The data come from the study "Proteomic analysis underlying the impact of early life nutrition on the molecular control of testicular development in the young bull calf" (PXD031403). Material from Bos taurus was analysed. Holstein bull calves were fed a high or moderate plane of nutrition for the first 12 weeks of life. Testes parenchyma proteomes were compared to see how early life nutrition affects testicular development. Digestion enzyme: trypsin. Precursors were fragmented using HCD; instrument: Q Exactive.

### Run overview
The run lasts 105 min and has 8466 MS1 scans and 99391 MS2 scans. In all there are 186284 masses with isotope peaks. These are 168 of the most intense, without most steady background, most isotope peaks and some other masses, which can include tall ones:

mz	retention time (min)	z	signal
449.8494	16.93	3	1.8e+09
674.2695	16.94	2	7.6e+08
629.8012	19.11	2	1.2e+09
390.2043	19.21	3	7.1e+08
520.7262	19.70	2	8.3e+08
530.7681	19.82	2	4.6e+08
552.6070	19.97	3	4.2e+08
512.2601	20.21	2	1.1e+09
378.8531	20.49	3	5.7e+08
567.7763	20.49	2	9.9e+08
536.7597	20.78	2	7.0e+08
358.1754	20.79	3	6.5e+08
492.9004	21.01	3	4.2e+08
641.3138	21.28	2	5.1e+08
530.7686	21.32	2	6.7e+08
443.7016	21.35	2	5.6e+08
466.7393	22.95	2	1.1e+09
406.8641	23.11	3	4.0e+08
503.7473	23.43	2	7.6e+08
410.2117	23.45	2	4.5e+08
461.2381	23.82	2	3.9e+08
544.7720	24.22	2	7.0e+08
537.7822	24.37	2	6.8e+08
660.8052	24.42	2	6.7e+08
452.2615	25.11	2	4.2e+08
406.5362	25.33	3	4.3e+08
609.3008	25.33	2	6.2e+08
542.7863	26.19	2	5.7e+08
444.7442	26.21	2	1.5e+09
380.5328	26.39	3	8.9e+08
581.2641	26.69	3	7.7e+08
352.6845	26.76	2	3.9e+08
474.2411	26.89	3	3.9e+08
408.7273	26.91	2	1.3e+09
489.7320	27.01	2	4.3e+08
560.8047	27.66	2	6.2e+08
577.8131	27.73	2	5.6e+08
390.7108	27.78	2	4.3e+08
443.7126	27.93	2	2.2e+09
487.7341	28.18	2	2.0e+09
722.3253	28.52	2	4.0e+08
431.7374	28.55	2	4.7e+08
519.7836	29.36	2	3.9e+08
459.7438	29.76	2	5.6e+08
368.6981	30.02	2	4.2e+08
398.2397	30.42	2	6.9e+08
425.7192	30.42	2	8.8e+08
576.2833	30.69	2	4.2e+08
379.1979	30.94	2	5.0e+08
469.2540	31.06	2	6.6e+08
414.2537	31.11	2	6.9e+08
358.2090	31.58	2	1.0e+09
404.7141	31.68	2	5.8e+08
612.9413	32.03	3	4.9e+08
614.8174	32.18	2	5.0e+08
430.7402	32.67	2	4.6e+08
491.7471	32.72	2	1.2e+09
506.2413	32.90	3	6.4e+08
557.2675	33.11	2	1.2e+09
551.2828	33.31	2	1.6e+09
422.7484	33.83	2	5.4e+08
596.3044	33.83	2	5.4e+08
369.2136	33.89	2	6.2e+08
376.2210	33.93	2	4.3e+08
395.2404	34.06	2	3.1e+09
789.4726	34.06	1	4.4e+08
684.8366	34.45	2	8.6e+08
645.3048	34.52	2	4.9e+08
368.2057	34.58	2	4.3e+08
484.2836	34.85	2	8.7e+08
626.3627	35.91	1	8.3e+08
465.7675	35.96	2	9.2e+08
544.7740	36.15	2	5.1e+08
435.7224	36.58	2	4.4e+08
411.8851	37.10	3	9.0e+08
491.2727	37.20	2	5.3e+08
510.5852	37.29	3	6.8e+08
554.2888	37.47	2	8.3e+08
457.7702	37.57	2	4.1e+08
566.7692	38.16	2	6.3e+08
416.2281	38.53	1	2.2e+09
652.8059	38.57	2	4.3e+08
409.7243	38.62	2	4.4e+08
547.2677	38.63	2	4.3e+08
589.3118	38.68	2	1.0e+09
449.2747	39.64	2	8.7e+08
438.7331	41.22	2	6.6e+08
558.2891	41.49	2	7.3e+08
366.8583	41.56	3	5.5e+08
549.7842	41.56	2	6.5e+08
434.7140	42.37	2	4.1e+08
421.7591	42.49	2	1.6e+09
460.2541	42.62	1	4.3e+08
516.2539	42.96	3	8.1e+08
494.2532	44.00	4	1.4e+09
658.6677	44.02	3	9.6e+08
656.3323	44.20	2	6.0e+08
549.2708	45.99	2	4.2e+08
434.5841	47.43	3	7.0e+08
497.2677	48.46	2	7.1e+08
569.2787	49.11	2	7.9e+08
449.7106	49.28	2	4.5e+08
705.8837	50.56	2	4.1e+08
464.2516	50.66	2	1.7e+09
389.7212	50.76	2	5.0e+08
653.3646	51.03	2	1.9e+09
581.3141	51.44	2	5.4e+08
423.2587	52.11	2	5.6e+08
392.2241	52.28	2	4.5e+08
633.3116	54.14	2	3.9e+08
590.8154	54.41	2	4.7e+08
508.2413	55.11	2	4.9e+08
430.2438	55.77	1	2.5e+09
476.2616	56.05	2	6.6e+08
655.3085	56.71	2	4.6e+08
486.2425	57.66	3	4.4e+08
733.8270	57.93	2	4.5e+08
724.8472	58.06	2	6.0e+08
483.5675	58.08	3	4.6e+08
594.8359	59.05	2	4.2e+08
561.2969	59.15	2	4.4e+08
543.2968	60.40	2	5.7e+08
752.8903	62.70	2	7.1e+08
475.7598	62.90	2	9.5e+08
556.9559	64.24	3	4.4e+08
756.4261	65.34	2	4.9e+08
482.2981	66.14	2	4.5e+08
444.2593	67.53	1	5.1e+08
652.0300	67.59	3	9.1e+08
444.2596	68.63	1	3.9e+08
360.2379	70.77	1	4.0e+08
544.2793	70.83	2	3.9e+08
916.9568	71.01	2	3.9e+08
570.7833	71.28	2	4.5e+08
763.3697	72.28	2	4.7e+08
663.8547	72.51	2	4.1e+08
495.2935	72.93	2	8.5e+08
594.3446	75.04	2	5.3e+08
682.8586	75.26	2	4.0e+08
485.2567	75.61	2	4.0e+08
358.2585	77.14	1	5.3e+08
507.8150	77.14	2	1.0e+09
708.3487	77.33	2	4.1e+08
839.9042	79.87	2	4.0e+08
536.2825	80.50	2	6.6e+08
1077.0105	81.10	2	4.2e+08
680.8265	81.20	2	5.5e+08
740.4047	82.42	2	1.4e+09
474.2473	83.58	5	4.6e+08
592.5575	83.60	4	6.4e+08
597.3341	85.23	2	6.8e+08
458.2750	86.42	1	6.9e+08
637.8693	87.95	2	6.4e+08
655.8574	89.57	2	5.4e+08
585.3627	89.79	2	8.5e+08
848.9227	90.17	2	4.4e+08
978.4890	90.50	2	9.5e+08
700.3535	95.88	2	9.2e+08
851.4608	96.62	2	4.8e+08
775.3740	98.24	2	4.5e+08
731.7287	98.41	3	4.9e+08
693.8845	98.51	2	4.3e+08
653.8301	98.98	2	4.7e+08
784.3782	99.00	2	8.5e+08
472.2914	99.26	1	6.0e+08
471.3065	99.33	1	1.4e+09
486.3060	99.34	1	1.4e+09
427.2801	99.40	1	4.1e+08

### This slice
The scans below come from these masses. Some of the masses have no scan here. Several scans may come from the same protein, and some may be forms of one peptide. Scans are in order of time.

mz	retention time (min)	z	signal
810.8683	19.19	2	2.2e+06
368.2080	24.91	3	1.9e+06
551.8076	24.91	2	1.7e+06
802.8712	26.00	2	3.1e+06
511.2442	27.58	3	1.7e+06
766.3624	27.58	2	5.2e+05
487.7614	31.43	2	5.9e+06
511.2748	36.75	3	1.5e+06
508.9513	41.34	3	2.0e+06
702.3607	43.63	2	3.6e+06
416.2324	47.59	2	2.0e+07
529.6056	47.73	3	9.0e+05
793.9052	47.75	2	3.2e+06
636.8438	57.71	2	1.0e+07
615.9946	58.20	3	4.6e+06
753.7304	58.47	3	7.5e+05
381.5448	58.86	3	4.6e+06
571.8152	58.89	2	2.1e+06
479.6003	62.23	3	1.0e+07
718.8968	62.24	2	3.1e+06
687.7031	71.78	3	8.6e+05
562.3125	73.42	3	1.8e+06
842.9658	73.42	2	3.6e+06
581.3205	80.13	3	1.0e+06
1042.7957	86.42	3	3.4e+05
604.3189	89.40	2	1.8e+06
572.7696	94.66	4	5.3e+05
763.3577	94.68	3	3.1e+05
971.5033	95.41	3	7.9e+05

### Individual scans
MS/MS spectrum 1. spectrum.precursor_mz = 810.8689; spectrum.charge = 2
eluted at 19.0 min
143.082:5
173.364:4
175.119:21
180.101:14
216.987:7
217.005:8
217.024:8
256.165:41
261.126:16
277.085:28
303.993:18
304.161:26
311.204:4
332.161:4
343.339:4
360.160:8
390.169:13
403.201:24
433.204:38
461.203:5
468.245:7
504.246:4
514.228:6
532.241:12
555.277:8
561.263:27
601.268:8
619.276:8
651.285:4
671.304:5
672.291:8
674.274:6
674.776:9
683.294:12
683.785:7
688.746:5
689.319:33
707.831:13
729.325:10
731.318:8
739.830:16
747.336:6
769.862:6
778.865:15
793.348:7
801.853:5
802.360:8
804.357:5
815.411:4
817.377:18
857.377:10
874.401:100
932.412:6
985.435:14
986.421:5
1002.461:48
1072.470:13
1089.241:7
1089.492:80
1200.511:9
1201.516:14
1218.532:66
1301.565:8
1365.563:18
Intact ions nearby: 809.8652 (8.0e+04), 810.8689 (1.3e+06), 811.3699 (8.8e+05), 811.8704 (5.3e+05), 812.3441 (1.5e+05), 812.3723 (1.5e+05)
Hits:
* AALM[Oxidation]ESQGQQQEER (prob. 99%)
Fragment assignments:
- b2+, 143.082
- y1+, 175.119
- b3+, 256.165
- internal LM[Oxidation], 261.126
- internal M[Oxidation]E, 277.085
- y2+, 304.161
- internal ALM[Oxidation], 332.161
- internal LM[Oxidation]E, 390.169
- b4+, 403.201
- y3+, 433.204
- internal ALM[Oxidation]E, 461.203
- b5-CH4SO+, 468.245
- a5+, 504.246
- b5-H2O+, 514.228
- b5+, 532.241
- b6-CH4SO+, 555.277
- y4+, 561.263
- b6-H2O+, 601.268
- b6+, 619.276
- y11-CH4SO++, 651.285
- y5-H2O+, 671.304
- y5-NH3+, 672.291
- y11-NH3++, 674.776
- y11++, 683.294
- y5+, 689.319
- y12-CH4SO++, 707.831
- b7-H2O+, 729.325
- y12-NH3++, 731.318
- y12++, 739.830
- b7+, 747.336
- parent-CH4SO++, 778.865
- parent-NH3++, 802.360
- b8+, 804.357
- y6+, 817.377
- y7-NH3+, 857.377
- y7+, 874.401
- b9+, 932.412
- y8-NH3+, 985.435
- y8+, 1002.461
- y9-NH3+, 1072.470
- y9+, 1089.492
- y10-H2O+, 1200.511
- y10-NH3+, 1201.516
- y10+, 1218.532
- y11-CH4SO+, 1301.565
- y11+, 1365.563

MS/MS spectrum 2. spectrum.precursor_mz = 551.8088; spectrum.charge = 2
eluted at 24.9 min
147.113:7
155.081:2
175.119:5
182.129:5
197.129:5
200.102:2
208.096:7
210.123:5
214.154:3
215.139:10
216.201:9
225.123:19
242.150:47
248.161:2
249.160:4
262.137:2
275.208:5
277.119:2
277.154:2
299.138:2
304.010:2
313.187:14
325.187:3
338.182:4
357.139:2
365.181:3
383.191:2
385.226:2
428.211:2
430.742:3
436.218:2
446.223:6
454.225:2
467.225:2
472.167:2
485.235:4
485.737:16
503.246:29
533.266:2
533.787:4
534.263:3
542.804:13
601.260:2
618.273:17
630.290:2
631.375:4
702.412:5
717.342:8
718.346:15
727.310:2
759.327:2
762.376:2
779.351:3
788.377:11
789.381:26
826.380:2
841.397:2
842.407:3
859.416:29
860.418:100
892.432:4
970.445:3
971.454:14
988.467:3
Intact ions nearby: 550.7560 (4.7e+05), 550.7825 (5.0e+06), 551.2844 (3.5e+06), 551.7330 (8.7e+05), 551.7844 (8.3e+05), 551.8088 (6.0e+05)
Hits:
* ELGTALQDKK (prob. 90%)
Fragment assignments:
- y1+, 147.113
- a2+, 215.139
- b2-H2O+, 225.123
- y2+, 275.208
- b4-H2O+, 383.191
- y8++, 430.742
- b5-H2O+, 454.225
- parent-H2O++, 542.804
- y5+, 631.375
- y6+, 702.412
Probably co-isolated: LQAAVDGPSDK/2 at m/z 550.78, with b2+ 242.150, y2+ 262.137, b3+ 313.187, y4+ 446.223, y5+ 503.246, y6+ 618.273, y7+ 717.342, y8+ 788.377, y9+ 859.416

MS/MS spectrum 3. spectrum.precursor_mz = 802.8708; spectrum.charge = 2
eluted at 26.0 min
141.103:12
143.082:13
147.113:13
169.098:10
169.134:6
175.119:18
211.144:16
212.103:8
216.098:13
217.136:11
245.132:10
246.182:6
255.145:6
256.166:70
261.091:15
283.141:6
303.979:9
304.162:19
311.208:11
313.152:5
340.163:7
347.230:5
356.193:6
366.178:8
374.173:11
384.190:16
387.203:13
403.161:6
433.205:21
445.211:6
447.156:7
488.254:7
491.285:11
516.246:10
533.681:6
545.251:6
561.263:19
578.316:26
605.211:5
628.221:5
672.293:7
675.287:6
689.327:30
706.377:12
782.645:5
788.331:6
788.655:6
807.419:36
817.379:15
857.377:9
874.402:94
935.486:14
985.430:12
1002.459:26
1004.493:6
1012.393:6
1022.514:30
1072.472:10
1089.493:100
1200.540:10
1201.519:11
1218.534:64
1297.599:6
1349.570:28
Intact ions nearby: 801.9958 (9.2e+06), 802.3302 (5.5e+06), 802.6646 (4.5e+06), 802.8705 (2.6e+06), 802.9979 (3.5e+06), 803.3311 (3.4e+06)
Relative to scan 1, the neutral mass is about 16.00 Da lighter. The peaks in common include that scan's y3+, y4+, y5+, y6+, y7+, y8+, y9+ and y10+. Moved by the same mass, divided by the ion's charge: scan 1's b4+ to 387.203, b5+ to 516.246, y11+ to 1349.570, y11++ to 675.287.
Hits:
* AALMESQGQQQEER (prob. 99%)
Fragment assignments:
- b2+, 143.082
- y1+, 175.119
- internal SQ, 216.098
- internal LM-CO, 217.136
- internal LM, 245.132
- b3+, 256.166
- internal ME, 261.091
- y2+, 304.162
- internal LME, 374.173
- b4+, 387.203
- y3+, 433.205
- internal ALME, 445.211
- a5+, 488.254
- b5+, 516.246
- y9++, 545.251
- y4+, 561.263
- y5-NH3+, 672.293
- y11++, 675.287
- y5+, 689.327
- y6+, 817.379
- y7-NH3+, 857.377
- y7+, 874.402
- y8-NH3+, 985.430
- y8+, 1002.459
- y9-NH3+, 1072.472
- y9+, 1089.493
- y10-NH3+, 1201.519
- y10+, 1218.534
- y11+, 1349.570

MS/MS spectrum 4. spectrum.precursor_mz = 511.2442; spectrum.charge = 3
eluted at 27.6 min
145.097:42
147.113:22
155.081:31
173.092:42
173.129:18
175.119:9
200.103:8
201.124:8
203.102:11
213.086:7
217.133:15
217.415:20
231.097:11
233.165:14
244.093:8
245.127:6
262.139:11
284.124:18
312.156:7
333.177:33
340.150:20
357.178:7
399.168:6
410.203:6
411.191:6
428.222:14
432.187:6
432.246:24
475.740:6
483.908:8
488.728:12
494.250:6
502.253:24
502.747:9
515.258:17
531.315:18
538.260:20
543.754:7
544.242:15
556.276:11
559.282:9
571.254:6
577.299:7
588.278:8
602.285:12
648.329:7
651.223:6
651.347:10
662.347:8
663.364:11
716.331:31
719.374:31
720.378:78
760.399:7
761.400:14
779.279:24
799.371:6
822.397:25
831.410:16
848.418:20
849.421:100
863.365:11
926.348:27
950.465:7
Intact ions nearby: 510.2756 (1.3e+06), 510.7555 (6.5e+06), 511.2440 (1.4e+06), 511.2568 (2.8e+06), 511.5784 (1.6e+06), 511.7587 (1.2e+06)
Hits:
* QDLAQLM[Oxidation]NSSGSHK (prob. 99%)
Fragment assignments:
- y1+, 147.113
- b2+, 244.093
- b3-NH3+, 340.150
- b3+, 357.178
- b4-H2O+, 410.203
- b4-NH3+, 411.191
- b4+, 428.222
- y8++, 432.187
- y9++, 488.728
- y5+, 515.258
- b5-H2O+, 538.260
- y10-H2O++, 543.754
- y10-NH3++, 544.242
- b5+, 556.276
- y11++, 588.278
- y6+, 602.285
- b6-H2O+, 651.347
- y7+, 716.331
- b7-NH3+, 799.371
- y8+, 863.365
Probably co-isolated: ATEGMVVADK/2 at m/z 510.76, with b2+ 173.092, y2+ 262.139, y3+ 333.177, y4+ 432.246, y5+ 531.315, y7+ 719.374, y8+ 848.418

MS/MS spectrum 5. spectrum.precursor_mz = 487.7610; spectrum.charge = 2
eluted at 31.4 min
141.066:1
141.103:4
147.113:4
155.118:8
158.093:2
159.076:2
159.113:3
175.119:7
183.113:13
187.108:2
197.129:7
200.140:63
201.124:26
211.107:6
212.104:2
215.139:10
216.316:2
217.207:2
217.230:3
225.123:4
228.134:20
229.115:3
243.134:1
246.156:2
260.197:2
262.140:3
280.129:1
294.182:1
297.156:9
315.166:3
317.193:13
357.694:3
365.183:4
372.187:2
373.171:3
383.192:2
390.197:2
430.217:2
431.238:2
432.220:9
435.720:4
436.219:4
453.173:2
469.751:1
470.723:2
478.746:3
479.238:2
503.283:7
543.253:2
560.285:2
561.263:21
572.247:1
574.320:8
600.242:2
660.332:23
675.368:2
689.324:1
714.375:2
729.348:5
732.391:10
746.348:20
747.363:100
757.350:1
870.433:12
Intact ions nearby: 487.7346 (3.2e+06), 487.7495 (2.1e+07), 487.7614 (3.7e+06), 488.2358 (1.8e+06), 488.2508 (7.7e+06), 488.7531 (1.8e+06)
Against scan 2, the neutral mass is about 128.10 Da lighter. The peaks in common include that scan's y1+. Moved by the same mass: scan 2's y5+ to 503.283 (y4+ here), y6+ to 574.320 (y5+ here).
Hits:
* ELGTALQDK (prob. 90%)
Fragment assignments:
- y1+, 147.113
- a2+, 215.139
- b2-H2O+, 225.123
- b2+, 243.134
- y2+, 262.140
- y7-H2O++, 357.694
- y3-H2O+, 372.187
- y3-NH3+, 373.171
- b4-H2O+, 383.192
- y3+, 390.197
- y4+, 503.283
- y5+, 574.320
- y6+, 675.368
- y7-H2O+, 714.375
- y7+, 732.391
Probably co-isolated: DLGEEHFK/2 at m/z 487.73, with y2+ 294.182, y3+ 431.238, y4+ 560.285, y5+ 689.324, y6+ 746.348

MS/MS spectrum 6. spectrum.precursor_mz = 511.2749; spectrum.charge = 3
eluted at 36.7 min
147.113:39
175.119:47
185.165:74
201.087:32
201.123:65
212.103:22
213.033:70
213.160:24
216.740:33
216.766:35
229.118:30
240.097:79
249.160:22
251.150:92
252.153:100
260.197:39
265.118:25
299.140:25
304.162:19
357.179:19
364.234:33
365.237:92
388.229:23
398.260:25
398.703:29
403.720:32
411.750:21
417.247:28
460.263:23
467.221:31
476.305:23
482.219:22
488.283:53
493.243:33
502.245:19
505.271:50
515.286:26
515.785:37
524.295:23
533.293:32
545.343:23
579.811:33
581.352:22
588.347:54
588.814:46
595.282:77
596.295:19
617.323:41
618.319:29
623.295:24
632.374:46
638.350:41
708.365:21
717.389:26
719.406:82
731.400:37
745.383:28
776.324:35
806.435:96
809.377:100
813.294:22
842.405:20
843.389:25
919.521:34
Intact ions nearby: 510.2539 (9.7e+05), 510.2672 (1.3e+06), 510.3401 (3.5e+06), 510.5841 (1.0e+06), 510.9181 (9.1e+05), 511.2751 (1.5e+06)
Hits:
* QQVEQLSSSLERK (prob. 99%)
Fragment assignments:
- y1+, 147.113
- b2-NH3+, 240.097
- internal QVE, 357.179
- y7++, 403.720
- y8++, 460.263
- b4-H2O+, 467.221
- parent-H2O+++, 505.271
- y9-H2O++, 515.286
- y9-NH3++, 515.785
- y9++, 524.295
- y4+, 545.343
- y10-H2O++, 579.811
- y10++, 588.814
- b5-H2O+, 595.282
- y5+, 632.374
- y11++, 638.350
- b6-H2O+, 708.365
- y6+, 719.406
- y7+, 806.435
- y8+, 919.521
Probably co-isolated: VGGHAAEYGAEALER/3 at m/z 510.58, with y1+ 175.119, y2+ 304.162, y3+ 417.247, y4+ 488.283, y5+ 617.323, y7+ 745.383

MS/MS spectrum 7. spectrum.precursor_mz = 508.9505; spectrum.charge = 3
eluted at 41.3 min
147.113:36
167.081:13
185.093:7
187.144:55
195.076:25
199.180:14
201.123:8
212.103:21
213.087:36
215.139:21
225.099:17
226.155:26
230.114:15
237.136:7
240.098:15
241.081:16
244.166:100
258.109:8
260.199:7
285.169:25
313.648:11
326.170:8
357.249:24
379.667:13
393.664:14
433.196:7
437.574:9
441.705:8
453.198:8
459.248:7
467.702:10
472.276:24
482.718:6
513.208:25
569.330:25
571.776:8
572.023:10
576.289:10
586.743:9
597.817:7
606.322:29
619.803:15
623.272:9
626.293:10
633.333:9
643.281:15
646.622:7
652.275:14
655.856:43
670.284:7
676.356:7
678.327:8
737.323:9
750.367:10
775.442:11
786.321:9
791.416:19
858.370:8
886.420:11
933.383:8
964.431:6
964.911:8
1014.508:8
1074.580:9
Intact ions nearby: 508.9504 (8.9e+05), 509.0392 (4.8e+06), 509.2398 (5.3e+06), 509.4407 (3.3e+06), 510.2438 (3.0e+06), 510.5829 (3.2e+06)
Hits:
* TIVHESERLEALK (prob. 99%)
Fragment assignments:
- y1+, 147.113
- a2+, 187.144
- b2+, 215.139
- y2+, 260.199
- y11+++, 437.574
- b10++, 597.817
- y10++, 606.322
- b11++, 633.333
- y11++, 655.856
- y9+, 1074.580

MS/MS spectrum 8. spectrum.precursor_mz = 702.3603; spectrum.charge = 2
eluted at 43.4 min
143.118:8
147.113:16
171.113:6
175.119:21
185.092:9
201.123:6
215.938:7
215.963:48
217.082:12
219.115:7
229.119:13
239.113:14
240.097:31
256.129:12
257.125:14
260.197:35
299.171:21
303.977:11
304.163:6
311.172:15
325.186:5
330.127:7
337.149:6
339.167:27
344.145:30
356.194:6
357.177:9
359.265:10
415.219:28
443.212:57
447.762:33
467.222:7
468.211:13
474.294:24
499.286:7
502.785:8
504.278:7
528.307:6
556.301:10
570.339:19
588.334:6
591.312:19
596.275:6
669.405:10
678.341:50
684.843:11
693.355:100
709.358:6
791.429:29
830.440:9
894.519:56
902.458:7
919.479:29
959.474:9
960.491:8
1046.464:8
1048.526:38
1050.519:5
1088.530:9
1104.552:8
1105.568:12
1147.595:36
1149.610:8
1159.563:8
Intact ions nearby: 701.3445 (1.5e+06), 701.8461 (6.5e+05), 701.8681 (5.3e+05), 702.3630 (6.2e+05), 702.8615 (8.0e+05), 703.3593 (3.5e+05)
Relative to scan 6, the neutral mass is about 128.10 Da lighter. Moved by the same mass: scan 6's y5+ to 504.278 (y4+ here), y6+ to 591.312 (y5+ here), y7+ to 678.341 (y6+ here), y8+ to 791.429 (y7+ here).
Hits:
* QQVEQLSSSLER (prob. 99%)
Fragment assignments:
- y1+, 175.119
- internal LS, 201.123
- internal VE, 229.119
- b2-H2O+, 239.113
- b2-NH3+, 240.097
- b2+, 257.125
- y2+, 304.163
- b3-NH3+, 339.167
- b3+, 356.194
- internal QVE, 357.177
- b4-H2O+, 467.222
- b4-NH3+, 468.211
- y4+, 504.278
- y5+, 591.312
- b5-NH3+, 596.275
- y6+, 678.341
- parent-H2O++, 693.355
- b6-NH3+, 709.358
- y7+, 791.429
- y8-NH3+, 902.458
- y8+, 919.479
- y9+, 1048.526
- y10+, 1147.595

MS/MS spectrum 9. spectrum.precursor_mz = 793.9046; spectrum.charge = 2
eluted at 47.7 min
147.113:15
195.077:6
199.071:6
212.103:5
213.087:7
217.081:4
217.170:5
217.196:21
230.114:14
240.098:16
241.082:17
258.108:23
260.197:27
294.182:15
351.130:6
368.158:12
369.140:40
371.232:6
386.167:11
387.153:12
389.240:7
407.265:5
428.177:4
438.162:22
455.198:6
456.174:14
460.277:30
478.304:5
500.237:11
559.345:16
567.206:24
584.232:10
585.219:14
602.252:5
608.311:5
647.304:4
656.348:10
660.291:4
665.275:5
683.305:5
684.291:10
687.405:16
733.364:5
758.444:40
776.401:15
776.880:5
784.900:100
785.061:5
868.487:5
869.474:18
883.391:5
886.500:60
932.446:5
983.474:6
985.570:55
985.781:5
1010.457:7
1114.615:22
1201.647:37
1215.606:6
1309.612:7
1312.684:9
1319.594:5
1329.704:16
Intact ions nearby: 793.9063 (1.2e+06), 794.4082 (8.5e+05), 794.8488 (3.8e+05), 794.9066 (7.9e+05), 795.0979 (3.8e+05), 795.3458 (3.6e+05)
Hits:
* QEQSEVQAQVAELK (prob. 99%)
Fragment assignments:
- y1+, 147.113
- internal SE-H2O, 199.071
- internal SE, 217.081
- a2+, 230.114
- b2-H2O+, 240.098
- b2-NH3+, 241.082
- b2+, 258.108
- y2+, 260.197
- b3-H2O+, 368.158
- b3-NH3+, 369.140
- y3-H2O+, 371.232
- b3+, 386.167
- y3+, 389.240
- b4-NH3+, 456.174
- y4+, 460.277
- y5+, 559.345
- b5-H2O+, 584.232
- b5-NH3+, 585.219
- y12-H2O++, 656.348
- b6-H2O+, 683.305
- y6+, 687.405
- y7+, 758.444
- parent-H2O++, 784.900
- y8-H2O+, 868.487
- y8-NH3+, 869.474
- y8+, 886.500
- y9+, 985.570
- b9-H2O+, 1010.457
- y10+, 1114.615
- y11+, 1201.647
- b12-H2O+, 1309.612
- y12-NH3+, 1312.684
- y12+, 1329.704

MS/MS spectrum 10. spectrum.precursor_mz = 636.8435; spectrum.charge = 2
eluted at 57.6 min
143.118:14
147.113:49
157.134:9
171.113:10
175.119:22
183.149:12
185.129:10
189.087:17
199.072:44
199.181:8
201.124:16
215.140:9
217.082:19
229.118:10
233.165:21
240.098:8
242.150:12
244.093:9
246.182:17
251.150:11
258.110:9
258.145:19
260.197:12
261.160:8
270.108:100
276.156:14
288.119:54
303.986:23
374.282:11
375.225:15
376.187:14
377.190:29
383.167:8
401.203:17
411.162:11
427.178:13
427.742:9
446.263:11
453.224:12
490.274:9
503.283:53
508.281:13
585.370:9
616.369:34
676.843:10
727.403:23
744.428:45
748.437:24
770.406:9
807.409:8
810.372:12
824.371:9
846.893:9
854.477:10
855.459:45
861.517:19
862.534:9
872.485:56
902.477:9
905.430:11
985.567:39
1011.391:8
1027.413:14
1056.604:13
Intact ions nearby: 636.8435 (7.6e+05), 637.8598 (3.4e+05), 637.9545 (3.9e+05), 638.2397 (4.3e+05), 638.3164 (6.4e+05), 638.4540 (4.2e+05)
Hits:
* DTALQQLGAVEK (prob. 99%)
Fragment assignments:
- internal LG-CO, 143.118
- y1+, 147.113
- internal AL-CO, 157.134
- internal LG, 171.113
- internal AL, 185.129
- a2+, 189.087
- b2-H2O+, 199.072
- internal VE-CO, 201.124
- b2+, 217.082
- internal VE, 229.118
- internal LQ, 242.150
- y2-H2O+, 258.145
- b3-H2O+, 270.108
- y2+, 276.156
- b3+, 288.119
- y3+, 375.225
- b4+, 401.203
- y8-H2O++, 427.742
- y4+, 446.263
- y5+, 503.283
- y6+, 616.369
- y7-NH3+, 727.403
- y7+, 744.428
- b7+, 770.406
- y8-H2O+, 854.477
- y8-NH3+, 855.459
- y8+, 872.485
- y9+, 985.567
- y10+, 1056.604

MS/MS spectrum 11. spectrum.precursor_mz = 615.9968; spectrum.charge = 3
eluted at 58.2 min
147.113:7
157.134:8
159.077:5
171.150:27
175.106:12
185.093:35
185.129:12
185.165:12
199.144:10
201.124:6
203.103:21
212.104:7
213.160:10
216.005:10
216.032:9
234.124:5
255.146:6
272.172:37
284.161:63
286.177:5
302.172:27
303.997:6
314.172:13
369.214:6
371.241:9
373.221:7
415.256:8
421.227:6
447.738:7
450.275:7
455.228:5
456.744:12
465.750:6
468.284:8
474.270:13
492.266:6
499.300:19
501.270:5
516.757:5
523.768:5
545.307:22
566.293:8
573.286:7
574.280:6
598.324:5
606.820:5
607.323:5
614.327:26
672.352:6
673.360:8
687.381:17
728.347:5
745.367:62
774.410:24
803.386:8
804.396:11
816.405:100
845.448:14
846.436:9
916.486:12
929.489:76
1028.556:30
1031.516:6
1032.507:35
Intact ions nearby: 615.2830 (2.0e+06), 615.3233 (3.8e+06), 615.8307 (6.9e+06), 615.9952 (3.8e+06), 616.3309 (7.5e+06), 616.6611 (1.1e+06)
Hits:
* IATTAASAATAAASAAATTPR (prob. 99%)
Fragment assignments:
- a2+, 157.134
- b2+, 185.129
- y2-NH3+, 255.146
- y2+, 272.172
- b3+, 286.177
- b4-H2O+, 369.214
- y3+, 373.221
- y4+, 474.270
- y5+, 545.307
- b7-H2O+, 598.324
- y14-H2O++, 606.820
- y14-H2O++ 13C, 607.323
- y7+, 687.381
- y8+, 774.410
- y9+, 845.448
- y10+, 916.486
Probably co-isolated: TTVLAMDQVPR/2 at m/z 615.83, with b2+ 203.103, b3+ 302.172, y3+ 371.241, b4+ 415.256, y4+ 499.300, y5+ 614.327, y6+ 745.367, y7+ 816.405, y8+ 929.489, y9+ 1028.556

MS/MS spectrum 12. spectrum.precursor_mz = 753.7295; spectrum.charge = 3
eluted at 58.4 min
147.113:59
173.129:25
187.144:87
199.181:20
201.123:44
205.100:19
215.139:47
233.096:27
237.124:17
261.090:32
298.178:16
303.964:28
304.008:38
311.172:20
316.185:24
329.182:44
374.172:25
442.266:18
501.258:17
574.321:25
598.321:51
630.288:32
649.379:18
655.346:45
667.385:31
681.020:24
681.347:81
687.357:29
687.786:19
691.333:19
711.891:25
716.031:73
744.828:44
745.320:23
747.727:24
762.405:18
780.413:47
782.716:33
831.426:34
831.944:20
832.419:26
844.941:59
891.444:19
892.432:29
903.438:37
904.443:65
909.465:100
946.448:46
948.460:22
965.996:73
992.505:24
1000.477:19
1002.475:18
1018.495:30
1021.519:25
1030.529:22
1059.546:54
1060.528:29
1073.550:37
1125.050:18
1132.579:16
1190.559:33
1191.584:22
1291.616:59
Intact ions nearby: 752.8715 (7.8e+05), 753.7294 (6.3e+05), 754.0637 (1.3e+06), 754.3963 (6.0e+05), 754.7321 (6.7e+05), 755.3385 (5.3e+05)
Hits:
* LSQLEEHLAQLRENPPQEK (prob. 99%)
Fragment assignments:
- y1+, 147.113
- a2+, 173.129
- b2+, 201.123
- b3-H2O+, 311.172
- b3+, 329.182
- b4+, 442.266
- y4+, 501.258
- y5+, 598.321
- y11++, 655.346
- y12++, 711.891
- y18+++, 716.031
- parent-H2O+++, 747.727
- y13++, 780.413
- b14++, 831.426
- y14++, 844.941
- y15++, 909.465
- y16++, 965.996
- b17++, 992.505
- b9+, 1021.519
- y18++, 1073.550
- b10-NH3+, 1132.579
Probably co-isolated: TITMLDEQGEQLK/2 at m/z 753.38, with b2+ 215.139, b3+ 316.185, y5+ 574.321, y8+ 946.448, y11+ 1291.616

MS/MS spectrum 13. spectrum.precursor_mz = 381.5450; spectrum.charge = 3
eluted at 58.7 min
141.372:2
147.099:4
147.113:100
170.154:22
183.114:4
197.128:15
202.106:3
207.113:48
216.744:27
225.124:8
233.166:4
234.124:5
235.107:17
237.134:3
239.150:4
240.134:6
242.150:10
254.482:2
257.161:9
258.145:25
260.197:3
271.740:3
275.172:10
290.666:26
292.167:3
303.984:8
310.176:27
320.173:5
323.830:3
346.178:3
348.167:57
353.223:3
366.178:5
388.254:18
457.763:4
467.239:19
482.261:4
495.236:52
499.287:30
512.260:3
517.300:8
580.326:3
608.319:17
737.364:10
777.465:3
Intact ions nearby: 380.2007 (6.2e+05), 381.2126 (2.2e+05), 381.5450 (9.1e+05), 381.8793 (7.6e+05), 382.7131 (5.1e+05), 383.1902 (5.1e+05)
Hits:
* EVHFLELQK (prob. 99%)
Fragment assignments:
- y1+, 147.113
- internal VH, 237.134
- internal LQ, 242.150
- y2-H2O+, 257.161
- y2-NH3+, 258.145
- y2+, 275.172
- b3-H2O+, 348.167
- b3+, 366.178
- y3+, 388.254
- y7++, 457.763
- b4-H2O+, 495.236
- y4-H2O+, 499.287
- y4+, 517.300
- b5-H2O+, 608.319
- b6-H2O+, 737.364

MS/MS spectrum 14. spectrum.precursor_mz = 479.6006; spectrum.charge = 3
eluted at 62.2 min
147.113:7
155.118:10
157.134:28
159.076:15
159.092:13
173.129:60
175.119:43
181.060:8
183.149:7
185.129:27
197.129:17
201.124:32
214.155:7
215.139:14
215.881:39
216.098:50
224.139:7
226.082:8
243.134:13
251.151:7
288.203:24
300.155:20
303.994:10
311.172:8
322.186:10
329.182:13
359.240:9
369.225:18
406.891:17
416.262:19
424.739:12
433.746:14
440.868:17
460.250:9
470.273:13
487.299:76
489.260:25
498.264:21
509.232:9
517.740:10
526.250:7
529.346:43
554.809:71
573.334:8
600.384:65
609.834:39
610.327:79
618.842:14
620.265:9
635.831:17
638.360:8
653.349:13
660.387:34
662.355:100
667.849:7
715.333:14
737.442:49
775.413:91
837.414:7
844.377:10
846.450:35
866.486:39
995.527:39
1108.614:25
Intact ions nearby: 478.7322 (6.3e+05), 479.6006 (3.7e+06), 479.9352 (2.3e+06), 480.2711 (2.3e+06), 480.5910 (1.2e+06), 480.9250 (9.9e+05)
Compared with scan 12, this peptide measures about 822.39 Da lighter. The peaks in common include that scan's b2+ and b3+. Moved by the same mass, divided by the ion's charge: that scan's y13++ to 369.225 (y6++ here), y14++ to 433.746 (y7++ here), y15++ to 498.264 (y8++ here), y16++ to 554.809 (y9++ here), y18++ to 662.355 (y11++ here).
Hits:
* LSQLEEHLAQLR (prob. 99%)
Fragment assignments:
- a2+, 173.129
- y1+, 175.119
- b2+, 201.124
- internal LE-CO, 215.139
- internal SQ, 216.098
- internal LE, 243.134
- internal HL, 251.151
- y2+, 288.203
- b3-H2O+, 311.172
- internal HLA, 322.186
- b3+, 329.182
- y6++, 369.225
- y3+, 416.262
- y7-H2O++, 424.739
- y7++, 433.746
- y4-NH3+, 470.273
- y4+, 487.299
- y8-H2O++, 489.260
- y8++, 498.264
- internal LEEH, 509.232
- y9++, 554.809
- y5+, 600.384
- y10-H2O++, 609.834
- y10-NH3++, 610.327
- y10++, 618.842
- y11-H2O++, 653.349
- y11++, 662.355
- y6+, 737.442
- b7+, 837.414
- y7+, 866.486
- y8+, 995.527
- y9+, 1108.614
Probably co-isolated: LADMGIAIR/2 at m/z 480.27, with b2+ 185.129, b3+ 300.155, y3+ 359.240, y5+ 529.346, y6+ 660.387, y7+ 775.413, y8+ 846.450

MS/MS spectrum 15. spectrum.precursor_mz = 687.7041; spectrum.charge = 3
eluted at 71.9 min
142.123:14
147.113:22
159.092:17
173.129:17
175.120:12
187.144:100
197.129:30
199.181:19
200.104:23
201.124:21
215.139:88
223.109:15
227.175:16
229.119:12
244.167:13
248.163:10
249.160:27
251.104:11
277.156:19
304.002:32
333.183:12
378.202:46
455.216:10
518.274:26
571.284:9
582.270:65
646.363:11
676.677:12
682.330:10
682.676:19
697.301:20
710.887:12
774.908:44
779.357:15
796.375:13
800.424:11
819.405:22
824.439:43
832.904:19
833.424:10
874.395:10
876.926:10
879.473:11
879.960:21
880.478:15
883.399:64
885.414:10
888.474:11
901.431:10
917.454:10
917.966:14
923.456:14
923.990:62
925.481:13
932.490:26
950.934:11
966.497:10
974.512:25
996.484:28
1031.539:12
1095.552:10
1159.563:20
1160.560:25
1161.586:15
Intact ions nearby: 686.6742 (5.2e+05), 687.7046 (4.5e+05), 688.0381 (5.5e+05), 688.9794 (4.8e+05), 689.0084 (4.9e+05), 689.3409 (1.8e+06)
Hits:
* LTAQVEQLELFQREQTK (prob. 99%)
Fragment assignments:
- y1+, 147.113
- a2+, 187.144
- b2-H2O+, 197.129
- b2+, 215.139
- y2+, 248.163
- y10++, 646.363
- y12++, 774.908
- y13++, 824.439
- y14-H2O++, 879.473
- y14-NH3++, 879.960
- y14++, 888.474
- y15++, 923.990
- y16++, 974.512
- y9-NH3+, 1161.586

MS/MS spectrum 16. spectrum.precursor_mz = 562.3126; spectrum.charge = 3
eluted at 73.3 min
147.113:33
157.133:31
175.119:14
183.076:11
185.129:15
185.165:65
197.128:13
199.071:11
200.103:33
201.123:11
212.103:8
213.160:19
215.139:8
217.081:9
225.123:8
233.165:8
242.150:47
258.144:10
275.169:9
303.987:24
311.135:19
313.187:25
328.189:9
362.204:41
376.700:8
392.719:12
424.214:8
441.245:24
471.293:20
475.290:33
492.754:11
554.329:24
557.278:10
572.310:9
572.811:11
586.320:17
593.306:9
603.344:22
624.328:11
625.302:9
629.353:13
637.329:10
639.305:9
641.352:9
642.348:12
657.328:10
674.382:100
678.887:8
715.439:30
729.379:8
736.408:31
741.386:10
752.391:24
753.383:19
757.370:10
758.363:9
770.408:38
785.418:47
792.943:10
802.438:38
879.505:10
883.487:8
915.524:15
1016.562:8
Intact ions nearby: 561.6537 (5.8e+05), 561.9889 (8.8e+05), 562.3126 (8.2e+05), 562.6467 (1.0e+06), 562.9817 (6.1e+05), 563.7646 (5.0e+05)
Hits:
* LQAQLSELQAQLSQK (prob. 99%)
Fragment assignments:
- y1+, 147.113
- internal SE-H2O, 199.071
- internal QA, 200.103
- internal LS, 201.123
- internal SE, 217.081
- b2-NH3+, 225.123
- b2+, 242.150
- y2-NH3+, 258.144
- y2+, 275.169
- b3+, 313.187
- y3+, 362.204
- y7-H2O++, 392.719
- b4-NH3+, 424.214
- b4+, 441.245
- y4+, 475.290
- b5+, 554.329
- y5-NH3+, 586.320
- y5+, 603.344
- y6+, 674.382
- b7-H2O+, 752.391
- b7-NH3+, 753.383
- b7+, 770.408
- y7-NH3+, 785.418
- y7+, 802.438
- b8+, 883.487
- y8+, 915.524

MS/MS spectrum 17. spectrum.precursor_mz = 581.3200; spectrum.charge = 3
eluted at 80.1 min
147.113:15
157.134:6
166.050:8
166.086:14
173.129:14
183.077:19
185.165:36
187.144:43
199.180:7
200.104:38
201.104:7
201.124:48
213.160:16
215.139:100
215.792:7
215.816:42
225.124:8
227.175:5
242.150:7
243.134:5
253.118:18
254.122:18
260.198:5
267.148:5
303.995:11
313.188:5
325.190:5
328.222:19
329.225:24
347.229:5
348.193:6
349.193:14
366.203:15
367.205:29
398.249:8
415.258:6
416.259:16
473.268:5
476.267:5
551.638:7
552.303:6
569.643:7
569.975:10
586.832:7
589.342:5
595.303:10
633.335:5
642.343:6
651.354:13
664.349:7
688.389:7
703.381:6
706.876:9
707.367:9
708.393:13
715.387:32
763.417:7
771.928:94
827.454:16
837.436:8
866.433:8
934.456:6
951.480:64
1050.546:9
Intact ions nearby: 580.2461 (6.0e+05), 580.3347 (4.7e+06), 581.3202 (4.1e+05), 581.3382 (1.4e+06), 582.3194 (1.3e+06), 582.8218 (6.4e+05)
Hits:
* AQLQEQVRALEESLK (prob. 99%)
Fragment assignments:
- y1+, 147.113
- b2-NH3+, 183.077
- b2+, 200.104
- y2+, 260.198
- b3+, 313.188
- y3-H2O+, 329.225
- y3+, 347.229
- y8++, 473.268
- y4+, 476.267
- y10++, 586.832
- y11-H2O++, 642.343
- y11++, 651.354
- y12-NH3++, 706.876
- y12++, 715.387
- y13-NH3++, 763.417
- y13++, 771.928
- y14-NH3++, 827.454

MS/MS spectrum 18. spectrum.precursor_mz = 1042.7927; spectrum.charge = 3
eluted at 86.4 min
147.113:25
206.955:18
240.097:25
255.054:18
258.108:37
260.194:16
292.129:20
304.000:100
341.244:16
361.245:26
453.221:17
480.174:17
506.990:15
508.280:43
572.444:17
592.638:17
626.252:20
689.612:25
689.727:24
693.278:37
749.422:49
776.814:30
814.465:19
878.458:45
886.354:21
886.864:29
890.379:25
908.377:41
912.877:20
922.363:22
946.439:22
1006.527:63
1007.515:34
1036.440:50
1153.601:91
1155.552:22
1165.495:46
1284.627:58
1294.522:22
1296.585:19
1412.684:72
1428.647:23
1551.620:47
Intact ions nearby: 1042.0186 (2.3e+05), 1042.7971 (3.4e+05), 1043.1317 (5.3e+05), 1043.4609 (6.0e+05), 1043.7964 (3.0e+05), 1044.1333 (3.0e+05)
Hits:
* ERYEDSQQEEEQYGAMFQEQLM[Oxidation]TLK (prob. 99%)
Fragment assignments:
- y1+, 147.113
- internal QE-H2O, 240.097
- internal QE, 258.108
- y2+, 260.194
- internal QY, 292.129
- y3+, 361.245
- y4+, 508.280
- b5+, 693.278
- y6+, 749.422
- y7-CH4SO+, 814.465
- y7+, 878.458
- b14++, 886.354
- b14++ 13C, 886.864
- b7-H2O+, 890.379
- b7+, 908.377
- b15-H2O++, 912.877
- y8+, 1006.527
- b8+, 1036.440
- y9+, 1153.601
- b9+, 1165.495
- y10+, 1284.627
- b10+, 1294.522
- y12+, 1412.684
- b12+, 1551.620

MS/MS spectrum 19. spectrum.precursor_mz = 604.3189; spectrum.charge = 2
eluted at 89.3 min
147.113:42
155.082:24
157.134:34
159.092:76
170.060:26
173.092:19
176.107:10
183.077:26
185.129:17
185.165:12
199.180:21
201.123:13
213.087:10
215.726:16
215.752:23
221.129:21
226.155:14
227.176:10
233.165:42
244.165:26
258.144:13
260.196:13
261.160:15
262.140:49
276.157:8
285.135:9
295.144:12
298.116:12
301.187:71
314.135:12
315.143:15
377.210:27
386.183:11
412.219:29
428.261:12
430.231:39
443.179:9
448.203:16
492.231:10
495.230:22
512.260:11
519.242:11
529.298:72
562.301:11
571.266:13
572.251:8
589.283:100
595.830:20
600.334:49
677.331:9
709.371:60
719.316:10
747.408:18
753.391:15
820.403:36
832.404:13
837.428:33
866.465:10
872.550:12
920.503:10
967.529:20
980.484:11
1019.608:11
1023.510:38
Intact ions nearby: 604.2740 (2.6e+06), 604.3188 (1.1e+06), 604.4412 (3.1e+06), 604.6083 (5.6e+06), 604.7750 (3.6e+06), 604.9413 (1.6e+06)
Hits:
* ALWQFNGMIK (prob. 99%)
Fragment assignments:
- y1+, 147.113
- a2+, 157.134
- Imm-W, 159.092
- b2+, 185.129
- y2+, 260.196
- y8++, 512.260
- y5+, 562.301
- y6+, 709.371
- y7-NH3+, 820.403
- y7+, 837.428
- y8+, 1023.510

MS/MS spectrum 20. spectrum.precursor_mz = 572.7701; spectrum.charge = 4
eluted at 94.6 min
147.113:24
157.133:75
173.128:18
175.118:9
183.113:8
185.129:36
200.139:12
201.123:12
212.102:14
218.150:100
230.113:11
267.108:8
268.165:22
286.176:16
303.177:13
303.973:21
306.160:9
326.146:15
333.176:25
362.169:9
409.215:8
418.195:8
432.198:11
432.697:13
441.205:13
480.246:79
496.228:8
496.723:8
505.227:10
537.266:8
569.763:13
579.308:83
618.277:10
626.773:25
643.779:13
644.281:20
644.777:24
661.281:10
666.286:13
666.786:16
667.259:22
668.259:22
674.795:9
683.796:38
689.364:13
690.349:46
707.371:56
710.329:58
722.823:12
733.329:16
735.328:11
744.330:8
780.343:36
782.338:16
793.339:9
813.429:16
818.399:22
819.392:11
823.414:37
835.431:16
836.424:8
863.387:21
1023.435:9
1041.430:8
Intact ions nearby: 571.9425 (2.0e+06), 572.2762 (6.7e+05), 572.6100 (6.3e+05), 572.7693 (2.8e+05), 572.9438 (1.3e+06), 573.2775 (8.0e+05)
Hits:
* EHDFFHLDPNNVIMFEQR (prob. 90%)
Fragment assignments:
- y1+, 175.118
- b2+, 267.108
- y2+, 303.177
- b10++, 626.773
- b11-H2O++, 674.795
- b11++, 683.796
- y5+, 710.329
- b12++, 733.329
- y6+, 823.414
- b8-H2O+, 1023.435
- b8+, 1041.430

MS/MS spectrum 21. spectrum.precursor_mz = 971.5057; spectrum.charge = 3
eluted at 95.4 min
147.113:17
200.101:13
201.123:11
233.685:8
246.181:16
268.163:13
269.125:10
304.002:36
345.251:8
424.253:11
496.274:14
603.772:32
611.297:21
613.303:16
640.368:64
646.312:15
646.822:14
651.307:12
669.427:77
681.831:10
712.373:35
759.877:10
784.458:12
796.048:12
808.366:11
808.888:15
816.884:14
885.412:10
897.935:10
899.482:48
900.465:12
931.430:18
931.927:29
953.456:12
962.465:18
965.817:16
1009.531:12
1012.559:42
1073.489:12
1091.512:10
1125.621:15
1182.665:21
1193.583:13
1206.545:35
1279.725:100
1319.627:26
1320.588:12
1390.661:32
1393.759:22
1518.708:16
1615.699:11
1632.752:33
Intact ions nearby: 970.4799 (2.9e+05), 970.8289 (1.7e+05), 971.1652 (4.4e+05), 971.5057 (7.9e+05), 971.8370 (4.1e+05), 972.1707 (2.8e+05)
Hits: no reliable match

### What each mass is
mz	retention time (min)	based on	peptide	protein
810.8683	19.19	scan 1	AALM[Oxidation]ESQGQQQEER	NUMA1
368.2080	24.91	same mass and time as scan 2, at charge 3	ELGTALQDKK	NUMA1
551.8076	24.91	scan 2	ELGTALQDKK	NUMA1
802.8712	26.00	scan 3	AALMESQGQQQEER	NUMA1
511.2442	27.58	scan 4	QDLAQLM[Oxidation]NSSGSHK	COPS4
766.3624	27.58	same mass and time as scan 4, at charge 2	QDLAQLM[Oxidation]NSSGSHK	COPS4
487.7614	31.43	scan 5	ELGTALQDK	NUMA1
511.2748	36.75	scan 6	QQVEQLSSSLERK	NUMA1
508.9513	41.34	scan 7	TIVHESERLEALK	COPS4
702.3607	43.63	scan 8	QQVEQLSSSLER	NUMA1
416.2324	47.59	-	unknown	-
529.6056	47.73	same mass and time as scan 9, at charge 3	QEQSEVQAQVAELK	NUMA1
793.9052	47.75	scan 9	QEQSEVQAQVAELK	NUMA1
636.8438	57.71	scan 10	DTALQQLGAVEK	NUMA1
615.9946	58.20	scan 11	IATTAASAATAAASAAATTPR	NUMA1
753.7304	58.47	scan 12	LSQLEEHLAQLRENPPQEK	NUMA1
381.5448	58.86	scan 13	EVHFLELQK	NUMA1
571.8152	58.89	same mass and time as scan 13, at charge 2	EVHFLELQK	NUMA1
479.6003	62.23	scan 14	LSQLEEHLAQLR	NUMA1
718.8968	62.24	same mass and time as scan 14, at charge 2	LSQLEEHLAQLR	NUMA1
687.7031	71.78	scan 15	LTAQVEQLELFQREQTK	NUMA1
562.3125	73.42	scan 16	LQAQLSELQAQLSQK	NUMA1
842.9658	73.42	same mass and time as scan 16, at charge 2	LQAQLSELQAQLSQK	NUMA1
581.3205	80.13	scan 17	AQLQEQVRALEESLK	NUMA1
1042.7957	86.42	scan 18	ERYEDSQQEEEQYGAMFQEQLM[Oxidation]TLK	NUMA1
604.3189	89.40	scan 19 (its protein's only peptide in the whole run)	ALWQFNGMIK	PLA2G1B (rests on one peptide)
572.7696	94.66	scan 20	EHDFFHLDPNNVIMFEQR	UAP1L1
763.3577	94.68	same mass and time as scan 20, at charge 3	EHDFFHLDPNNVIMFEQR	UAP1L1
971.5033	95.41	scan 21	unknown	-

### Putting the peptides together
- Scans 1, 2, 3, 5, 6, 8, 9, 10, 11, 12, 13, 14, 15, 16, 17 and 18: 15 peptides of Nuclear mitotic apparatus protein 1 (NUMA1, A0ABI0P0E9). These scans cover residues 178-186, 364-373, 386-404, 550-562, 599-610, 663-676, 697-711, 814-838, 985-998, 1532-1548, 1587-1601 and 2087-2107 of its 2114 residues.
- Scans 4 and 7: 2 peptides of COP9 signalosome complex subunit 4 (COPS4, Q3SZA0). These scans cover residues 7-20 and 215-227 of its 406 residues.